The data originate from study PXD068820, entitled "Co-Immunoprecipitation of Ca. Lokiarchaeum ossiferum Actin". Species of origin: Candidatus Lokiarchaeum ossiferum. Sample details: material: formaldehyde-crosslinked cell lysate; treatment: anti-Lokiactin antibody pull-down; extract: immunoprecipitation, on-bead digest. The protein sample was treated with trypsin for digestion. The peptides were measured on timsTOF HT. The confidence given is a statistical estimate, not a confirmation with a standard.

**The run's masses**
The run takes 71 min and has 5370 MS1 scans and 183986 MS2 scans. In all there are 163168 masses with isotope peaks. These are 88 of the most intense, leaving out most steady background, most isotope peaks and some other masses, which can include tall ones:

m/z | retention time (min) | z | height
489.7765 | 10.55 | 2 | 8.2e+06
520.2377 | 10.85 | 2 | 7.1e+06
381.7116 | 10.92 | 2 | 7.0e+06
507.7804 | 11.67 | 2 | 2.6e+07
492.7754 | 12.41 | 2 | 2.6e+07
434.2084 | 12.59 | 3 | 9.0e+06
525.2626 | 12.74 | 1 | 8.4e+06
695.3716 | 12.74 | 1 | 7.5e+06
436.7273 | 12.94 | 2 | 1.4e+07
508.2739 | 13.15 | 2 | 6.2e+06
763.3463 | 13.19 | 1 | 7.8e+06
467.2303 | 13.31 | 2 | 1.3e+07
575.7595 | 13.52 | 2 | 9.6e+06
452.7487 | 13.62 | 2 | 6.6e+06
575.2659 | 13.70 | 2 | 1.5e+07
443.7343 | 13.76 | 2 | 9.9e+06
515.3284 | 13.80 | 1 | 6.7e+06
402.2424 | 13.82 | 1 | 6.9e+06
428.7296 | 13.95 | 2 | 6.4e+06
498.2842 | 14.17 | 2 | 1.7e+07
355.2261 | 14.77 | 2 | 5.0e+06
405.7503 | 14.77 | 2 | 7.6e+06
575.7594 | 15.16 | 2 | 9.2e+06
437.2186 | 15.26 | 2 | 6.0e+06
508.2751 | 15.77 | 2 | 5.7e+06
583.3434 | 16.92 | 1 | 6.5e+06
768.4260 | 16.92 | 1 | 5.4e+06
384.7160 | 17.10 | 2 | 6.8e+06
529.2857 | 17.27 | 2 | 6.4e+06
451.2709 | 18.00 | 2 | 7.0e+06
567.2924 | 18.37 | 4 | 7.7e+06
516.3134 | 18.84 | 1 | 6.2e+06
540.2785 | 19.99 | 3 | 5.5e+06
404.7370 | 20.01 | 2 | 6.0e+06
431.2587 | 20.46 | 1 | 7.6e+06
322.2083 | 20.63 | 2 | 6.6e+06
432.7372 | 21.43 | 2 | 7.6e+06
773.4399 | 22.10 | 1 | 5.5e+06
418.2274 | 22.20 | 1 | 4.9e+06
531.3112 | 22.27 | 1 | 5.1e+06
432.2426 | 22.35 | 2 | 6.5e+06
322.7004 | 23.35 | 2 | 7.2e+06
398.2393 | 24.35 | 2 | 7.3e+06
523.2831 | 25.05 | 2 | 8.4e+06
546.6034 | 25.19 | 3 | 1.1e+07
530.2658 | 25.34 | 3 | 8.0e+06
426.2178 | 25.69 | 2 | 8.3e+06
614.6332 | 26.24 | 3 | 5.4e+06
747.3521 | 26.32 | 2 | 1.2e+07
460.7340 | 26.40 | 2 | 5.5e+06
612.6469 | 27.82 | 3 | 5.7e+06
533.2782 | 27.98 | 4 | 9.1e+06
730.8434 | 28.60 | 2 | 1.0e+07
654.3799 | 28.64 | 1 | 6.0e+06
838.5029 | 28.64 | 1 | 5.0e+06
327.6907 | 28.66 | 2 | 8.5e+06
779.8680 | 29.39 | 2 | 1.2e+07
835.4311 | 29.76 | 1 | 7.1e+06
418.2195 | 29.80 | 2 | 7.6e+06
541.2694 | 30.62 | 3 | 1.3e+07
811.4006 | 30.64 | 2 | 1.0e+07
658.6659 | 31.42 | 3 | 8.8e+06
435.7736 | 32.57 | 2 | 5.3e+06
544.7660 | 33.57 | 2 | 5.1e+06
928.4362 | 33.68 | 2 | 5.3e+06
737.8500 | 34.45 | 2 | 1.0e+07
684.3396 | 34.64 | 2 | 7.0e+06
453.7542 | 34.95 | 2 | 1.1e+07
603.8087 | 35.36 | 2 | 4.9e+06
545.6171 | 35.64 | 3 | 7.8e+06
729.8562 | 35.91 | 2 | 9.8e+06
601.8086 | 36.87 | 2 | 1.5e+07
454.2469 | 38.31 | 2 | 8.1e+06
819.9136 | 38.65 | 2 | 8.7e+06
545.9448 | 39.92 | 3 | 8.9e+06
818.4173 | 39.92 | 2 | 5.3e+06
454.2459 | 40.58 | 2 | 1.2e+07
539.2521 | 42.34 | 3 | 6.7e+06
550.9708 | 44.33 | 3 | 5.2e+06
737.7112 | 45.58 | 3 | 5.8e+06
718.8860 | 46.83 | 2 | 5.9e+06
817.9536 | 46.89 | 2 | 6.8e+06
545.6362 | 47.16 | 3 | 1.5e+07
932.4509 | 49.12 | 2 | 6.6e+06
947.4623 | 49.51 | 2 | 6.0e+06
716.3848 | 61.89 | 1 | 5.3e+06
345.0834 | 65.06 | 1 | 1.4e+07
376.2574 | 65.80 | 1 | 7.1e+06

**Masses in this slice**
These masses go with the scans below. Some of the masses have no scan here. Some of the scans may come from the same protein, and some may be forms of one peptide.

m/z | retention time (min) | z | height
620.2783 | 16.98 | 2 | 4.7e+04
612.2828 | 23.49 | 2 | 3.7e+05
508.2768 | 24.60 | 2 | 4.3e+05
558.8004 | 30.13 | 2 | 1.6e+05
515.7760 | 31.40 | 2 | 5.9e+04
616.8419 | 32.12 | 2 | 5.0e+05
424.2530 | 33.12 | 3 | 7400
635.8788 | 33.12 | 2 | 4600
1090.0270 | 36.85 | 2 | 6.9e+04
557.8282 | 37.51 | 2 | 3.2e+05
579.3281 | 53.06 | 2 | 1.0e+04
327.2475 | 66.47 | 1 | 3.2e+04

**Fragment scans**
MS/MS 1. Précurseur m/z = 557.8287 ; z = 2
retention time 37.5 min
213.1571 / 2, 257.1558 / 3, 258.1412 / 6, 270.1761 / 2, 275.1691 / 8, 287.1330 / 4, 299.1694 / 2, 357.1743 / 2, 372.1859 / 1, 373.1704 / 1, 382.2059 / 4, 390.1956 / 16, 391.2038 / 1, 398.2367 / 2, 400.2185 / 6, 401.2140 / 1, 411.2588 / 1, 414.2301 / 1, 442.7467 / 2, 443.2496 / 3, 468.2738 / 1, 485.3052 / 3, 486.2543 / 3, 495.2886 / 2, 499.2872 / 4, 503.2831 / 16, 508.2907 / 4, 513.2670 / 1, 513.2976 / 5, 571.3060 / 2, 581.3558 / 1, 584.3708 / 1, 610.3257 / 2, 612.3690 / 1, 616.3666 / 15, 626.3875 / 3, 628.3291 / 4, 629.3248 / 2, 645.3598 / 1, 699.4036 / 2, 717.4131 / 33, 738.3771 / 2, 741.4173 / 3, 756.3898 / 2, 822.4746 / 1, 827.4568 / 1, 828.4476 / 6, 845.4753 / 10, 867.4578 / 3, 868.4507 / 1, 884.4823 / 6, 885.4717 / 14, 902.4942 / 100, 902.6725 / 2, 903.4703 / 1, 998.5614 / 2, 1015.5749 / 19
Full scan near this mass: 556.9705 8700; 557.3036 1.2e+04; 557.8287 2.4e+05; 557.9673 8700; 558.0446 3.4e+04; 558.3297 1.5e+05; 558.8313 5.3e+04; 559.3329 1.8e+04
What each peak is: b2 = 213.1571, y2-NH3 = 258.1412, b3 = 270.1761, y2 = 275.1691, int(GQT) = 287.1330, int(LGQ) = 299.1694, int(LDQ) = 357.1743, y3-H2O = 372.1859, y3-NH3 = 373.1704, y3 = 390.1956, b4 = 398.2367, int(LGQT) = 400.2185, y7-H2O++ = 414.2301, y8-H2O++ = 442.7467, int(TLLD) = 443.2496, y4-NH3 = 486.2543, b5 = 499.2872, y4 = 503.2831, y9++ = 508.2907, a6 = 584.3708, b6 = 612.3690, y5 = 616.3666, y6-H2O = 699.4036, y6 = 717.4131, b8-H2O = 822.4746, y7-H2O = 827.4568, y7-NH3 = 828.4476, y7 = 845.4753, y8-H2O = 884.4823, y8-NH3 = 885.4717, y8 = 902.4942, y9-NH3 = 998.5614, y9 = 1015.5749
Proposed peptide: VLGQTLLDQK [confident, 99%]
Protein: Chromosome partition protein Smc (NEF87_004941, A0ABY6HYP9)

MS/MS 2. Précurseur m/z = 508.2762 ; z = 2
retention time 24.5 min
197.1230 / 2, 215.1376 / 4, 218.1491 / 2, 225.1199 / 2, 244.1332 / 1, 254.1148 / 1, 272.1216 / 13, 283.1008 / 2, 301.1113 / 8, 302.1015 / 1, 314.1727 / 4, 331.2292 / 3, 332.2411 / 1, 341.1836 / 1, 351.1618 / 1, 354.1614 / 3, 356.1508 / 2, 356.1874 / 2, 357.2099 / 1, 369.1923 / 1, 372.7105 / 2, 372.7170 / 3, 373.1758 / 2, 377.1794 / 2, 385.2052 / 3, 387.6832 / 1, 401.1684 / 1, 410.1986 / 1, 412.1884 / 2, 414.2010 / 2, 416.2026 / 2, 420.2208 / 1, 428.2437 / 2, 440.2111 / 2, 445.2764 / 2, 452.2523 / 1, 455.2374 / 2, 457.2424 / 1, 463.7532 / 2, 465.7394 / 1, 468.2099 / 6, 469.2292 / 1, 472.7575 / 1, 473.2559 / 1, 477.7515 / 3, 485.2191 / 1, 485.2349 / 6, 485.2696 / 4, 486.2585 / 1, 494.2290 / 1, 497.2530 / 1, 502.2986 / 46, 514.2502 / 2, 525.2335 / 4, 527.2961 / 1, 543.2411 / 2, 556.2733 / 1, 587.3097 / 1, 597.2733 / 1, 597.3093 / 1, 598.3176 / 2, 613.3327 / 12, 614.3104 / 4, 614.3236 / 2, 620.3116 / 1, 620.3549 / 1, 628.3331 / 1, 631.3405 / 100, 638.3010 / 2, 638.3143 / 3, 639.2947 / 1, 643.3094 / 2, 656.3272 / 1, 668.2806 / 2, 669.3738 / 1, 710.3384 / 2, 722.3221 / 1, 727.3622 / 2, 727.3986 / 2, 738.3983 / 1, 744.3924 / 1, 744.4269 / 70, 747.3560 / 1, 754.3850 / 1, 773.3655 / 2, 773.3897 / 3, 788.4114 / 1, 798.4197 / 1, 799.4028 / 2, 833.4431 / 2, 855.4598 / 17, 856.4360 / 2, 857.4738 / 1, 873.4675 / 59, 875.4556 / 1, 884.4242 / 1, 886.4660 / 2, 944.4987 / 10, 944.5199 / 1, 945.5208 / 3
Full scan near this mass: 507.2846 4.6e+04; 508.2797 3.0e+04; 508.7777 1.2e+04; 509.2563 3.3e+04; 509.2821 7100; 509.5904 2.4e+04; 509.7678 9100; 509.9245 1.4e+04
What each peak is: y2 = 218.1491, a3 = 244.1332, b3-H2O = 254.1148, b3 = 272.1216, int(EGN-H2O) = 283.1008, int(EGN) = 301.1113, int(AEI) = 314.1727, y3 = 331.2292, a4 = 357.2099, y7++ = 372.7170, b4 = 385.2052, int(IEGN) = 414.2010, y4-NH3 = 428.2437, y4 = 445.2764, y9-H2O++ = 463.7532, y9++ = 472.7575, y9++ M+1 = 473.2559, y5-NH3 = 485.2696, a5 = 486.2585, y5 = 502.2986, b5 = 514.2502, y6-H2O = 613.3327, y6-NH3 = 614.3104, y6 = 631.3405, b7-NH3 = 668.2806, y7-NH3 = 727.3986, y7 = 744.4269, y8-H2O = 855.4598, y8-NH3 = 856.4360, y8 = 873.4675, y9 = 944.4987
Proposed peptide: AAEIEGNLAK [confident, 99%]
Protein: Chromosome partition protein Smc (NEF87_004941, A0ABY6HYP9)

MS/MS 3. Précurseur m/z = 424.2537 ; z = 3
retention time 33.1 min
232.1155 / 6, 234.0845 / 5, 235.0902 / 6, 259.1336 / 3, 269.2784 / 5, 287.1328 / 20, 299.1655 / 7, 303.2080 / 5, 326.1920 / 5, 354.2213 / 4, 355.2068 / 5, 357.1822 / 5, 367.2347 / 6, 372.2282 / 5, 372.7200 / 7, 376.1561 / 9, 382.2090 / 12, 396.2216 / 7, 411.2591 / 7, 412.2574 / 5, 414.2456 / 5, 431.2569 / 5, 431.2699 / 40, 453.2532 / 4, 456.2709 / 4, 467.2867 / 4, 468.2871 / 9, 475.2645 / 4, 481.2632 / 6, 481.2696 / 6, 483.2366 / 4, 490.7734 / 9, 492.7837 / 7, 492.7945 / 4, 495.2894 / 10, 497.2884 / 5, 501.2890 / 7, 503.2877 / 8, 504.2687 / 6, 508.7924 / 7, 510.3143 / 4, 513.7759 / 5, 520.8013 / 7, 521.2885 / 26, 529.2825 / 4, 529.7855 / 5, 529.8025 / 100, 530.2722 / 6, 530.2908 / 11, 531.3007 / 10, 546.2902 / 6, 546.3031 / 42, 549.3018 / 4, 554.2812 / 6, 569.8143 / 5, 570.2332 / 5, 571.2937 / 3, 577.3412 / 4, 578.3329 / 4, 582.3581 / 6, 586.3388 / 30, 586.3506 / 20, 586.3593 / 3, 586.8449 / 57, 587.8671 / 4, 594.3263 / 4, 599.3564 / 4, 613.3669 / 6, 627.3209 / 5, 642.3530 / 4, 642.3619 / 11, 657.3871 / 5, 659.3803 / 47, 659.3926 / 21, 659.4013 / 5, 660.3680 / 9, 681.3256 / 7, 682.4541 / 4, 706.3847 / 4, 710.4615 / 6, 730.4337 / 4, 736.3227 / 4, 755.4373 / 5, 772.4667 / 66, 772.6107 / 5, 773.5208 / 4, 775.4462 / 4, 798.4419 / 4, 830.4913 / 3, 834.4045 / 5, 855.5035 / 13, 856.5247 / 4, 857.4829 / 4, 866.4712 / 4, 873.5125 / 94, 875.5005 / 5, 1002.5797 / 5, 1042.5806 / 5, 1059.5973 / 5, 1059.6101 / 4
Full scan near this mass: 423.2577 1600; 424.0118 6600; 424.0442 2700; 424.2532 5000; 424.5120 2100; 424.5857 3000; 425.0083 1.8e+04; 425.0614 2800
Compared with scan 1, the neutral mass is about 156.10 Da heavier. Moved by the same mass: that scan's y2 to 431.2699 (y3 here), y3 to 546.3031 (y4 here), y4 to 659.3803 (y5 here), y5 to 772.4667 (y6 here), y6 to 873.5125 (y7 here).
What each peak is: int(GQT) = 287.1328, y2 = 303.2080, y3-NH3 = 414.2456, y3 = 431.2699, b5-H2O = 481.2696, y8-NH3++ = 492.7837, y8++ = 501.2890, y9-H2O++ = 520.8013, y9-NH3++ = 521.2885, y9++ = 529.8025, y4 = 546.3031, y10-H2O++ = 577.3412, y10++ = 586.3388, y5-NH3 = 642.3530, y5 = 659.3803, y6-NH3 = 755.4373, y6 = 772.4667, y7-H2O = 855.5035, y7 = 873.5125
Proposed peptide: VLGQTLLDQKR [confident, 99%]
Protein: Chromosome partition protein Smc (NEF87_004941, A0ABY6HYP9)

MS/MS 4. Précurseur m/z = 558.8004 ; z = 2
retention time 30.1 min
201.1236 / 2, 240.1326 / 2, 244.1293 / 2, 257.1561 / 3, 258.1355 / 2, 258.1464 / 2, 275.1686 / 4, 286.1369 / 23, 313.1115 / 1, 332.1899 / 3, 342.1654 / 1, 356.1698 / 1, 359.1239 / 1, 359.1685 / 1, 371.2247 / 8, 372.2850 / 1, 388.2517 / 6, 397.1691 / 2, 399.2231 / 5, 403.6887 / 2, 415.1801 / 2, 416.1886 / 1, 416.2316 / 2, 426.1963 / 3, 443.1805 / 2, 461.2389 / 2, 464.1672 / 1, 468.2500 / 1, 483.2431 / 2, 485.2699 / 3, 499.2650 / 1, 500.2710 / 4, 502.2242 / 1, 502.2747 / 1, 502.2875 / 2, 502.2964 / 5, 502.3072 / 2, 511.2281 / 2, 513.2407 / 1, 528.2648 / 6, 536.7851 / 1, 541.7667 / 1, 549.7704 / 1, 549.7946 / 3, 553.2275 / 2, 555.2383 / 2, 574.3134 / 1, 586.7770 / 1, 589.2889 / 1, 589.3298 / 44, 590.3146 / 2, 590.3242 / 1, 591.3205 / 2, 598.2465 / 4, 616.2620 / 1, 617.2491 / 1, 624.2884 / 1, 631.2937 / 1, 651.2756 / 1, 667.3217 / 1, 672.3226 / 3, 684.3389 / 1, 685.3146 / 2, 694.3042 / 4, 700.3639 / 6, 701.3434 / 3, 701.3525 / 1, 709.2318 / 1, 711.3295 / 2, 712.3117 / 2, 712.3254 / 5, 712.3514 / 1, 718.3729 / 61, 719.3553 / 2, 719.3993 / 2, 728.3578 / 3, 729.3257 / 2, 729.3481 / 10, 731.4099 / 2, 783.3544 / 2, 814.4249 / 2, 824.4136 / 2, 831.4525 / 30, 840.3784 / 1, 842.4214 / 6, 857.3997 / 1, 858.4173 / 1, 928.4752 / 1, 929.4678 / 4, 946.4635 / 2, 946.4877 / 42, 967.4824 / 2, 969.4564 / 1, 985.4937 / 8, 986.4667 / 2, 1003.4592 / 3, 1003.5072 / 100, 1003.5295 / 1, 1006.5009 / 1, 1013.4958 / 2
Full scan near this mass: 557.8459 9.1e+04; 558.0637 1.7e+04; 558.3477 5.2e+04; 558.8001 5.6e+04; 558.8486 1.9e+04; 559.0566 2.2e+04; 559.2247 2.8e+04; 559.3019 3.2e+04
What each peak is: a3 = 258.1464, y2 = 275.1686, b3 = 286.1369, y3-NH3 = 371.2247, y3 = 388.2517, b4 = 399.2231, int(GDLE) = 415.1801, y7++ = 416.2316, y4-NH3 = 485.2699, a5 = 500.2710, y4 = 502.2964, b5 = 528.2648, precursor-H2O++ = 549.7946, y5 = 589.3298, y6-H2O = 700.3639, y6-NH3 = 701.3434, b7-H2O = 711.3295, b7-NH3 = 712.3117, y6 = 718.3729, b7 = 729.3481, y7-NH3 = 814.4249, b8-H2O = 824.4136, y7 = 831.4525, b8 = 842.4214, y8-H2O = 928.4752, y8-NH3 = 929.4678, y8 = 946.4877, y9-H2O = 985.4937, y9-NH3 = 986.4667, y9 = 1003.5072
Proposed peptide: IGDLESNLQK [confident, 99%]
Protein: Chromosome partition protein Smc (NEF87_004941, A0ABY6HYP9)

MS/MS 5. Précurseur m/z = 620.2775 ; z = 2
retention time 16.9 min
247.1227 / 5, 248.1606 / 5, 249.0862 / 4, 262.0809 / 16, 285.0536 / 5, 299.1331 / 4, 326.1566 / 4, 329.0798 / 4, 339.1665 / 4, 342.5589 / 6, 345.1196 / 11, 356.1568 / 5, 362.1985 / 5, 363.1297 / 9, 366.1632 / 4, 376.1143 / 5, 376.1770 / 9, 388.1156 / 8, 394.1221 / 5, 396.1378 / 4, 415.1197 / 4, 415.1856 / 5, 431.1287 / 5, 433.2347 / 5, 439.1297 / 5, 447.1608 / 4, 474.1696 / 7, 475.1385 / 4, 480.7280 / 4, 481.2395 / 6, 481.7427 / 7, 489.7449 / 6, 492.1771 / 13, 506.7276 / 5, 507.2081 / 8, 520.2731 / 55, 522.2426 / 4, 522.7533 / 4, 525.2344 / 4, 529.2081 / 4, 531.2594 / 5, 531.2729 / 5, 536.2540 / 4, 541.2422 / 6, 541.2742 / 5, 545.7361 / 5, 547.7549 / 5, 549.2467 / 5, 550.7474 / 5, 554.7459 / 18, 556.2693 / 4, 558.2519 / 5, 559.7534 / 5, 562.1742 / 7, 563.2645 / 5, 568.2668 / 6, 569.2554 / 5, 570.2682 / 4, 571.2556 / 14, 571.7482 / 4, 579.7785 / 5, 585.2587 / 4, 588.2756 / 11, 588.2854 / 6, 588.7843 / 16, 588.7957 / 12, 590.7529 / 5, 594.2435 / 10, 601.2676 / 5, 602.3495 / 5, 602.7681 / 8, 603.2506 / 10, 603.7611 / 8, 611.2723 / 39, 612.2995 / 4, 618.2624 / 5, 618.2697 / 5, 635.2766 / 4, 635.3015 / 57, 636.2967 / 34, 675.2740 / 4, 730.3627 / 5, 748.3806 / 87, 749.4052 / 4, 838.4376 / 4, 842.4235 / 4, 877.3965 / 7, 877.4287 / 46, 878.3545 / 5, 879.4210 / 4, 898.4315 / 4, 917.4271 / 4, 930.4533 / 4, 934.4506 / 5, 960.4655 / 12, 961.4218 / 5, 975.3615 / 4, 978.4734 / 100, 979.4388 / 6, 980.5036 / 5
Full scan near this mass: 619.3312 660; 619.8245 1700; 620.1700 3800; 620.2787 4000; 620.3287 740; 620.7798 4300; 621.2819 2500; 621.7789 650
What each peak is: y2 = 248.1606, b2 = 262.0809, b3-CH4SO = 299.1331, b3-H2O = 345.1196, y3 = 362.1985, b3 = 363.1297, y4 = 433.2347, b4-H2O = 474.1696, y9-H2O++ = 480.7280, y9++ = 489.7449, b4 = 492.1771, y5 = 520.2731, y10-CH4SO++ = 531.2594, y10-NH3++ = 554.7459, y10++ = 563.2645, precursor-H2O++ = 611.2723, y6-NH3 = 618.2697, y6 = 635.3015, y7-H2O = 730.3627, y7 = 748.3806, y8 = 877.4287, b8 = 878.3545, y9-H2O = 960.4655, b9-NH3 = 975.3615, y9 = 978.4734
Proposed peptide: NM[Oxidation]TELDSANTK [confident, 99%]
Protein: Chromosome partition protein Smc (NEF87_004941, A0ABY6HYP9)

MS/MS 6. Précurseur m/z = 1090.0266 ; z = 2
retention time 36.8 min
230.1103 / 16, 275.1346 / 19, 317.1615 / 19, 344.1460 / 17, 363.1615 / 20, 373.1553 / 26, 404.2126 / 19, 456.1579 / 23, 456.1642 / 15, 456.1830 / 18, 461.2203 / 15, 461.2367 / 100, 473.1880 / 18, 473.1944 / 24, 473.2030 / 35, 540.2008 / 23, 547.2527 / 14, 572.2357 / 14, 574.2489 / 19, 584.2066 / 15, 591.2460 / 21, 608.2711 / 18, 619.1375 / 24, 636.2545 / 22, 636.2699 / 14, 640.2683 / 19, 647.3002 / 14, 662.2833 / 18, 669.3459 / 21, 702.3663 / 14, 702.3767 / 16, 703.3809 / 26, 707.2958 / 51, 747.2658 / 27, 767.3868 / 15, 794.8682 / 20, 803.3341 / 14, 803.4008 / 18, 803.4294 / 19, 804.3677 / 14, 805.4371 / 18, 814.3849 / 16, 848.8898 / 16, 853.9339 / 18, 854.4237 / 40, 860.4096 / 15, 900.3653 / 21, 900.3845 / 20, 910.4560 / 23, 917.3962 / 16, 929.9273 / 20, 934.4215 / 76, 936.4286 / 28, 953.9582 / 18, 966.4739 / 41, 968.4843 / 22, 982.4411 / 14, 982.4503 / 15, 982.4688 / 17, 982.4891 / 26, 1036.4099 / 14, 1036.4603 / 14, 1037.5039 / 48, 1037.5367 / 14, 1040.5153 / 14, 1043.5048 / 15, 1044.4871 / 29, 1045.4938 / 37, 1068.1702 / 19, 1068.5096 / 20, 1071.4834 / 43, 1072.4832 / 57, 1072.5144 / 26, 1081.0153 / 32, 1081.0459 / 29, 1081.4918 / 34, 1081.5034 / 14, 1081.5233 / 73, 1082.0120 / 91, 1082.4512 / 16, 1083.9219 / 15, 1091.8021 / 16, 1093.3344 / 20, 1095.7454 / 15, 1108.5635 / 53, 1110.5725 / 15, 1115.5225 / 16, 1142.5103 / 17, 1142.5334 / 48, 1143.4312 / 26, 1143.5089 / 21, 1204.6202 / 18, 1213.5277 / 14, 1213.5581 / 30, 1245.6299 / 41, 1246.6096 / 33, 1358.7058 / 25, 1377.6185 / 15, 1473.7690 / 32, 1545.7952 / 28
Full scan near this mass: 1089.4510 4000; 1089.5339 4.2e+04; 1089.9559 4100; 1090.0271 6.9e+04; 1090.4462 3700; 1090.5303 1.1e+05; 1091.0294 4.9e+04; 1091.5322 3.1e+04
What each peak is: y3 = 404.2126, b4-NH3 = 456.1642, y4 = 461.2367, b4 = 473.2030, a5 = 608.2711, b5 = 636.2699, y6 = 702.3767, b6 = 707.2958, b14-NH3++ = 794.8682, b7-H2O = 803.3341, y7 = 803.4294, y15++ = 853.9339, b8-NH3 = 917.3962, b8 = 934.4215, y8 = 966.4739, y17++ = 982.4891, y9 = 1037.5367, b9 = 1071.4834, b9 M+1 = 1072.4832, precursor-H2O++ = 1081.0153, precursor-NH3++ = 1081.5034, y10 = 1108.5635, b10 = 1142.5334, b11 = 1213.5581, y11 = 1245.6299, y12 = 1358.7058
Proposed peptide: TNQEYANLHAAYTQIGQEK [confident, 99%]
Protein: Chromosome partition protein Smc (NEF87_004941, A0ABY6HYP9)

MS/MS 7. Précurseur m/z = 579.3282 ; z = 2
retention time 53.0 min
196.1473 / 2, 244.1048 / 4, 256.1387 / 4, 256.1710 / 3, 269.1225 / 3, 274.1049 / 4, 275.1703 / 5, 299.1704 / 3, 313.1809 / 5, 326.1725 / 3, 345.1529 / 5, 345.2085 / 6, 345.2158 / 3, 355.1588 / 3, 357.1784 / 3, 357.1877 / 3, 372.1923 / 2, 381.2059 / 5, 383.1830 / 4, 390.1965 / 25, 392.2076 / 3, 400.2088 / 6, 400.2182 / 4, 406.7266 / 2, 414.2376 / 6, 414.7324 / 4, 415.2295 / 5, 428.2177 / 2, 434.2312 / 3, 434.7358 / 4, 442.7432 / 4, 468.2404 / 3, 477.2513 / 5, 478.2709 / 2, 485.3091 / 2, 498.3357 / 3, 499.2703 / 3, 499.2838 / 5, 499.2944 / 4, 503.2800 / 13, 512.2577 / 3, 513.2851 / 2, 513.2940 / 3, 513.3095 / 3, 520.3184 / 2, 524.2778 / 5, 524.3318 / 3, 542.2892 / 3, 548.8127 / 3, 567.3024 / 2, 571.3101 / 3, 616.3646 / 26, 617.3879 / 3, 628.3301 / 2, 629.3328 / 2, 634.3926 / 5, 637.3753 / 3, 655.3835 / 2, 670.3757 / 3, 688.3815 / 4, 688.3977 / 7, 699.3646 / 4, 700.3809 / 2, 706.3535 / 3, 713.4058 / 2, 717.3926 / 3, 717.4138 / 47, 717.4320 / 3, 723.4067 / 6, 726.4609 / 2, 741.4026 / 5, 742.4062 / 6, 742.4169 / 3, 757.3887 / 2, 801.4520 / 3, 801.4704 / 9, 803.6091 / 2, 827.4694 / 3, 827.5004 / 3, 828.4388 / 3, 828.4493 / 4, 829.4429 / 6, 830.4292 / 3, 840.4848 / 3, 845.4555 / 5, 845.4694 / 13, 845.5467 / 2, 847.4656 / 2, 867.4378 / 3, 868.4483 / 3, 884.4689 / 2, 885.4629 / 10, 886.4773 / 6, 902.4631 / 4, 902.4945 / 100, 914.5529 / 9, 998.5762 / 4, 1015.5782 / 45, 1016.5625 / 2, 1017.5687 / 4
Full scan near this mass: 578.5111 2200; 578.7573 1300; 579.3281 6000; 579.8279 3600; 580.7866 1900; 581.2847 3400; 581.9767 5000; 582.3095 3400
Compared with scan 1, this peptide measures about 43.00 Da heavier. The peaks in common include that scan's y2, y3, y4, y5, y6, y7, y8 and y9. Moved by the same mass: that scan's b3 to 313.1809, b5 to 542.2892, b6 to 655.3835.
What each peak is: y2 = 275.1703, int(LGQ) = 299.1704, b3 = 313.1809, int(LDQ) = 357.1784, y3-H2O = 372.1923, y3 = 390.1965, int(LGQT) = 400.2182, y7-H2O++ = 414.2376, y7-NH3++ = 414.7324, y8-H2O++ = 442.7432, y9-H2O++ = 499.2838, y4 = 503.2800, b5-H2O = 524.2778, b5 = 542.2892, y5 = 616.3646, b6-H2O = 637.3753, b6 = 655.3835, y6-NH3 = 700.3809, y6 = 717.4138, y7-H2O = 827.4694, y7-NH3 = 828.4493, y7 = 845.4694, y8-H2O = 884.4689, y8-NH3 = 885.4629, y8 = 902.4945, y9 = 1015.5782
Proposed peptide: [Carbamyl]-VLGQTLLDQK [probable, 90%]
Protein: Chromosome partition protein Smc (NEF87_004941, A0ABY6HYP9)

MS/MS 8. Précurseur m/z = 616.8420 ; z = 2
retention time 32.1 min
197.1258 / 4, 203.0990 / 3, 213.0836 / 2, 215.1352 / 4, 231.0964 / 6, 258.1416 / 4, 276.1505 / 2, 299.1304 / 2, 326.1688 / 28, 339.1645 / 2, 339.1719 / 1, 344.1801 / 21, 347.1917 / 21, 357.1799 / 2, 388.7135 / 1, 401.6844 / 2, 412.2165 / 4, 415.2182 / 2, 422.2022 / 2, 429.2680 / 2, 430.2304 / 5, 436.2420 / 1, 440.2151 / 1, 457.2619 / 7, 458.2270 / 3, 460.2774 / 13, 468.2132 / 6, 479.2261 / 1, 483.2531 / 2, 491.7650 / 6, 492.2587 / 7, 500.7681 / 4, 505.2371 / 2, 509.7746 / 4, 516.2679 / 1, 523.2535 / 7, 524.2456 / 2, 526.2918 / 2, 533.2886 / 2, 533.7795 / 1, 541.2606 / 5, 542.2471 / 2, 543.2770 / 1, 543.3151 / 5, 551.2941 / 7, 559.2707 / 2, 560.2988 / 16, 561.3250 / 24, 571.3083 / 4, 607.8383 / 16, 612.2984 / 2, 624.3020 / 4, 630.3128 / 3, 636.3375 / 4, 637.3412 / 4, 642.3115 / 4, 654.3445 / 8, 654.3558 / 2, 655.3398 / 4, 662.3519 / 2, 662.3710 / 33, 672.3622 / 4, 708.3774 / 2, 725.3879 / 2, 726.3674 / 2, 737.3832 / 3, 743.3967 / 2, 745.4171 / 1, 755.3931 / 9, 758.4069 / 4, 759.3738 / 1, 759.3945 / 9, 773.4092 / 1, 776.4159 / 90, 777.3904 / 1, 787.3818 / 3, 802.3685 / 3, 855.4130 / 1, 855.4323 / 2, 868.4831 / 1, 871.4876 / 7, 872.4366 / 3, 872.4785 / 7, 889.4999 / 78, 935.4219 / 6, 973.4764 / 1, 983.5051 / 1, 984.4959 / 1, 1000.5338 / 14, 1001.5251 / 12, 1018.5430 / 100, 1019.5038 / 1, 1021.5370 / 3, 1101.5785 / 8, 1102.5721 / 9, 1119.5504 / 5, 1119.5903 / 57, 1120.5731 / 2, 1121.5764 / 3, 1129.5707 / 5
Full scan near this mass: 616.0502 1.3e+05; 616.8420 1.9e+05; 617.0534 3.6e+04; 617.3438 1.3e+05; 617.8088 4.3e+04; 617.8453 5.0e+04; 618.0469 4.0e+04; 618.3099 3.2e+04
What each peak is: b2-H2O = 197.1258, b2 = 215.1352, int(TE) = 231.0964, y2-H2O = 258.1416, b3-H2O = 326.1688, int(ELN-H2O) = 339.1645, b3 = 344.1801, y3 = 347.1917, int(ELN) = 357.1799, y7++ = 388.7135, int(TIAE) = 415.2182, a4 = 429.2680, int(LNTT) = 430.2304, y8-H2O++ = 436.2420, b4 = 457.2619, int(TELN) = 458.2270, y4 = 460.2774, y9-H2O++ = 500.7681, y9++ = 509.7746, y5-H2O = 543.3151, y10-H2O++ = 551.2941, y10++ = 560.2988, y5 = 561.3250, b5 = 571.3083, precursor-H2O++ = 607.8383, b6-H2O = 654.3445, y6 = 662.3710, b6 = 672.3622, b7-H2O = 755.3931, y7-H2O = 758.4069, y7-NH3 = 759.3945, b7 = 773.4092, y7 = 776.4159, b8-H2O = 868.4831, y8-H2O = 871.4876, y8-NH3 = 872.4785, y8 = 889.4999, y9-H2O = 1000.5338, y9-NH3 = 1001.5251, y9 = 1018.5430, y10-H2O = 1101.5785, y10-NH3 = 1102.5721, y10 = 1119.5903
Proposed peptide: ITELNTTIAEK [confident, 99%]
Protein: Chromosome partition protein Smc (NEF87_004941, A0ABY6HYP9)

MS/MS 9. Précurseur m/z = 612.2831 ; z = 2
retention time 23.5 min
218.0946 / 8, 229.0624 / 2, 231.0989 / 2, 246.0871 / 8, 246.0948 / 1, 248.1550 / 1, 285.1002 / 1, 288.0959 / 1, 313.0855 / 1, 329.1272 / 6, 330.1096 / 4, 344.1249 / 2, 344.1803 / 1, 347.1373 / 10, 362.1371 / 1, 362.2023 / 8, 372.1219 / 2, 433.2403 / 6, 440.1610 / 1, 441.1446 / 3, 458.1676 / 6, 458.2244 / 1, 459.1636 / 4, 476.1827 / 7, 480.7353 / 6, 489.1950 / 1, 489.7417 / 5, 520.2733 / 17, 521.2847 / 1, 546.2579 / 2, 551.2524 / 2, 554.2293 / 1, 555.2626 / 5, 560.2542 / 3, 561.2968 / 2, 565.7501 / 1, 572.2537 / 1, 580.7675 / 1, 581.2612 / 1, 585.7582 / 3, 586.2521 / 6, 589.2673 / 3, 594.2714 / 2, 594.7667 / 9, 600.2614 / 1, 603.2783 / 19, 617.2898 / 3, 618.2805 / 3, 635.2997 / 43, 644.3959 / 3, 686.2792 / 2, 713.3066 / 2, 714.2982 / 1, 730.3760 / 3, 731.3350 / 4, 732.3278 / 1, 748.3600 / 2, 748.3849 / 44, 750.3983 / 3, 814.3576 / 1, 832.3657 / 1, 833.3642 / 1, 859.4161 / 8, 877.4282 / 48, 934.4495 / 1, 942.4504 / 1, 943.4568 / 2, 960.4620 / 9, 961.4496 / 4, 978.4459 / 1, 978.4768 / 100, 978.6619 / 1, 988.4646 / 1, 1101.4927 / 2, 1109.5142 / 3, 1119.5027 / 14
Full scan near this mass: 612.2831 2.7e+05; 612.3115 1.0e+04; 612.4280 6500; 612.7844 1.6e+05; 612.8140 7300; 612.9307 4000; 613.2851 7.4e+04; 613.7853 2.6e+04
Relative to scan 5, the neutral mass is about 15.99 Da lighter. Recurring here: scan 5's y3, y4, y5, y6, y7, y8, y9 and y9++. Shifted by that mass, divided by the ion's charge: scan 5's b3 to 347.1373, b4 to 476.1827, y10++ to 555.2626.
What each peak is: a2 = 218.0946, b2-NH3 = 229.0624, int(TE) = 231.0989, b3-H2O = 329.1272, b3-NH3 = 330.1096, int(TEL) = 344.1803, b3 = 347.1373, int(MTE) = 362.1371, y3 = 362.2023, y4 = 433.2403, b4-H2O = 458.1676, b4 = 476.1827, y9-H2O++ = 480.7353, y9++ = 489.7417, y5 = 520.2733, y10-H2O++ = 546.2579, y10++ = 555.2626, b5 = 589.2673, precursor-H2O++ = 603.2783, y6-H2O = 617.2898, y6-NH3 = 618.2805, y6 = 635.2997, b6-H2O = 686.2792, y7-H2O = 730.3760, y7 = 748.3849, y8-H2O = 859.4161, y8 = 877.4282, y9-H2O = 960.4620, y9-NH3 = 961.4496, y9 = 978.4768, y10 = 1109.5142
Proposed peptide: NMTELDSANTK [confident, 99%]
Protein: Chromosome partition protein Smc (NEF87_004941, A0ABY6HYP9)

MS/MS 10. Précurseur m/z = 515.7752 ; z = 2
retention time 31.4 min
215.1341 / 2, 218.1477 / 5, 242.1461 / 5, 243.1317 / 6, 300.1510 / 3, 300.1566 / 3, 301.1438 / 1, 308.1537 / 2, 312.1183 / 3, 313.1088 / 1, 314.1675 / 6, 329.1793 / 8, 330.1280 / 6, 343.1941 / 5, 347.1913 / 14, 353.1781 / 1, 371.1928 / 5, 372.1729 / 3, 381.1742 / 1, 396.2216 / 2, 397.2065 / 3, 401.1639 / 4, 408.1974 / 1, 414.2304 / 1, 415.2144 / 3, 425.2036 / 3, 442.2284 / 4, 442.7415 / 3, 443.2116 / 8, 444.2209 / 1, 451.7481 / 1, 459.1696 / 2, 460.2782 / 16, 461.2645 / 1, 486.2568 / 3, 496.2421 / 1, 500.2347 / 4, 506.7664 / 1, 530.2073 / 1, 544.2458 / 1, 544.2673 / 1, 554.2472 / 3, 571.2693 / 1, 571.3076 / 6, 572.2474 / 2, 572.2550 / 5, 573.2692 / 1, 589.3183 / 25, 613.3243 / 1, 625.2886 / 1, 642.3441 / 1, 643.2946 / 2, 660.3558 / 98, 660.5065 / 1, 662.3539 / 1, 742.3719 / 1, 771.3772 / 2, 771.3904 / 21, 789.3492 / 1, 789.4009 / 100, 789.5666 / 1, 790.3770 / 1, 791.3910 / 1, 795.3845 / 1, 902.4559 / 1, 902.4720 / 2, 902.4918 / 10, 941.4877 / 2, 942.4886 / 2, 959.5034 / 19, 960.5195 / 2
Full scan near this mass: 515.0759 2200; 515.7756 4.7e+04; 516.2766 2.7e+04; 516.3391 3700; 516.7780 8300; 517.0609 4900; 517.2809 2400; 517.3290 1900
What each peak is: y2 = 218.1477, b3 = 242.1461, int(LE) = 243.1317, int(GLE) = 300.1566, int(EAE-H2O) = 312.1183, y3-H2O = 329.1793, int(EAE) = 330.1280, y3 = 347.1913, b4-H2O = 353.1781, b4 = 371.1928, b5 = 442.2284, y8-H2O++ = 442.7415, int(LEAE) = 443.2116, y8++ = 451.7481, y4 = 460.2782, precursor-H2O++ = 506.7664, b6 = 571.2693, y5-H2O = 571.3076, y5 = 589.3183, y6-H2O = 642.3441, y6 = 660.3558, y7-H2O = 771.3904, y7 = 789.4009, b8-H2O = 795.3845, y8 = 902.4918, y9-H2O = 941.4877, y9-NH3 = 942.4886, y9 = 959.5034
Proposed peptide: AGLEAEIEAK [confident, 99%]
Protein: Chromosome partition protein Smc (NEF87_004941, A0ABY6HYP9)

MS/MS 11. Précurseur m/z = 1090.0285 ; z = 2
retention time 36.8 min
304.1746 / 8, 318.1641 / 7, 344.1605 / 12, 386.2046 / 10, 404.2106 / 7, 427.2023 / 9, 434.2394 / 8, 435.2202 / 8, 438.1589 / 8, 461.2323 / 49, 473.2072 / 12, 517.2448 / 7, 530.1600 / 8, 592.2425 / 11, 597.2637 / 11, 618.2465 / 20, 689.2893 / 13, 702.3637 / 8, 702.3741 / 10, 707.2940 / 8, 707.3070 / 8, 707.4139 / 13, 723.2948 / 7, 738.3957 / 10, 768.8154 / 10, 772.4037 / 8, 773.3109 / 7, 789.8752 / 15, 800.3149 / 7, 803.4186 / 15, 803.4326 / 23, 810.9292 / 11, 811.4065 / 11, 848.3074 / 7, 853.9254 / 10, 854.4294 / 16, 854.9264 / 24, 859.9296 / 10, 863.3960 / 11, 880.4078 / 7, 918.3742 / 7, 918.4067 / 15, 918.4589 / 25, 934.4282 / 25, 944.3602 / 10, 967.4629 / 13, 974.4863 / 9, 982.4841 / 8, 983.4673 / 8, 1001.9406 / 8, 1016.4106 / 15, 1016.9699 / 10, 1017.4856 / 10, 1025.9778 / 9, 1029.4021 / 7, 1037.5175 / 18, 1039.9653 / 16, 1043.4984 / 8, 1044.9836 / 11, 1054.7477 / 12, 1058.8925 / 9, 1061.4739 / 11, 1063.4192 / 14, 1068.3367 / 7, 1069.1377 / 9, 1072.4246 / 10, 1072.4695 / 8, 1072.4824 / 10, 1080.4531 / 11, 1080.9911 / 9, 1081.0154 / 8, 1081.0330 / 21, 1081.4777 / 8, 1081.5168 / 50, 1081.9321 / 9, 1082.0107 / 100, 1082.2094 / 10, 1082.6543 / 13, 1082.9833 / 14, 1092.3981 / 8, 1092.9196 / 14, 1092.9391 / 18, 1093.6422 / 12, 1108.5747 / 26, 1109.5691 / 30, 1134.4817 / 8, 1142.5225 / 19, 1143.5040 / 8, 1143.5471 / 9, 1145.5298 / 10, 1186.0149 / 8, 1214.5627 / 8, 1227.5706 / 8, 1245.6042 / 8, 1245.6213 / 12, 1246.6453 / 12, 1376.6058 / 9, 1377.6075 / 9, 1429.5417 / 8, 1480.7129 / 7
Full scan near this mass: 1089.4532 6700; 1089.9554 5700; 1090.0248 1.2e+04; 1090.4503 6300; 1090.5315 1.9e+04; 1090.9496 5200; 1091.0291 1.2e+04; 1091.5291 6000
The same precursor as scan 6 and at about the same time. The peaks in common include scan 6's y4, y6, y7, y9, y10, y11, y15++ and y17++.
What each peak is: b3 = 344.1605, y3-H2O = 386.2046, y3 = 404.2106, y4 = 461.2323, b4 = 473.2072, b5-H2O = 618.2465, b6-H2O = 689.2893, y6 = 702.3741, b6 = 707.2940, y14++ = 772.4037, y7 = 803.4326, y15++ = 853.9254, y15++ M+1 = 854.4294, y15++ M+2 = 854.9264, y16++ = 918.4589, b8 = 934.4282, y17++ = 982.4841, b18++ = 1016.9699, y9 = 1037.5175, precursor-H2O++ = 1081.0154, precursor-NH3++ = 1081.5168, precursor-NH3++ M+1 = 1082.0107, y10 = 1108.5747, y10 M+1 = 1109.5691, b10 = 1142.5225, y11 = 1245.6213, b12 = 1376.6058, b12 M+1 = 1377.6075
Proposed peptide: TNQEYANLHAAYTQIGQEK [confident, 99%]
Protein: Chromosome partition protein Smc (NEF87_004941, A0ABY6HYP9)

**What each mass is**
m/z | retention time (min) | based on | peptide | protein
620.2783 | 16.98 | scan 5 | NM[Oxidation]TELDSANTK | Chromosome partition protein Smc (A0ABY6HYP9)
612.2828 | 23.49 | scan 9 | NMTELDSANTK | Chromosome partition protein Smc (A0ABY6HYP9)
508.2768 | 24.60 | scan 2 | AAEIEGNLAK | Chromosome partition protein Smc (A0ABY6HYP9)
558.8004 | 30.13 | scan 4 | IGDLESNLQK | Chromosome partition protein Smc (A0ABY6HYP9)
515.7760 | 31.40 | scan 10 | AGLEAEIEAK | Chromosome partition protein Smc (A0ABY6HYP9)
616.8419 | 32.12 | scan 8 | ITELNTTIAEK | Chromosome partition protein Smc (A0ABY6HYP9)
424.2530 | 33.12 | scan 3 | VLGQTLLDQKR | Chromosome partition protein Smc (A0ABY6HYP9)
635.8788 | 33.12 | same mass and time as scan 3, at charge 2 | VLGQTLLDQKR | Chromosome partition protein Smc (A0ABY6HYP9)
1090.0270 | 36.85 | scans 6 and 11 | TNQEYANLHAAYTQIGQEK | Chromosome partition protein Smc (A0ABY6HYP9)
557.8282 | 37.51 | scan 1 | VLGQTLLDQK | Chromosome partition protein Smc (A0ABY6HYP9)
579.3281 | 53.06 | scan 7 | [Carbamyl]-VLGQTLLDQK | Chromosome partition protein Smc (A0ABY6HYP9)
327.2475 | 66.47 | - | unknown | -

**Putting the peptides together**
- Scans 1, 2, 3, 4, 5, 6, 7, 8, 9, 10 and 11: 8 peptides of Chromosome partition protein Smc (NEF87_004941, A0ABY6HYP9). These scans cover residues 18-28, 30-39, 47-57, 89-107, 129-138 and 153-173 of its 404 residues.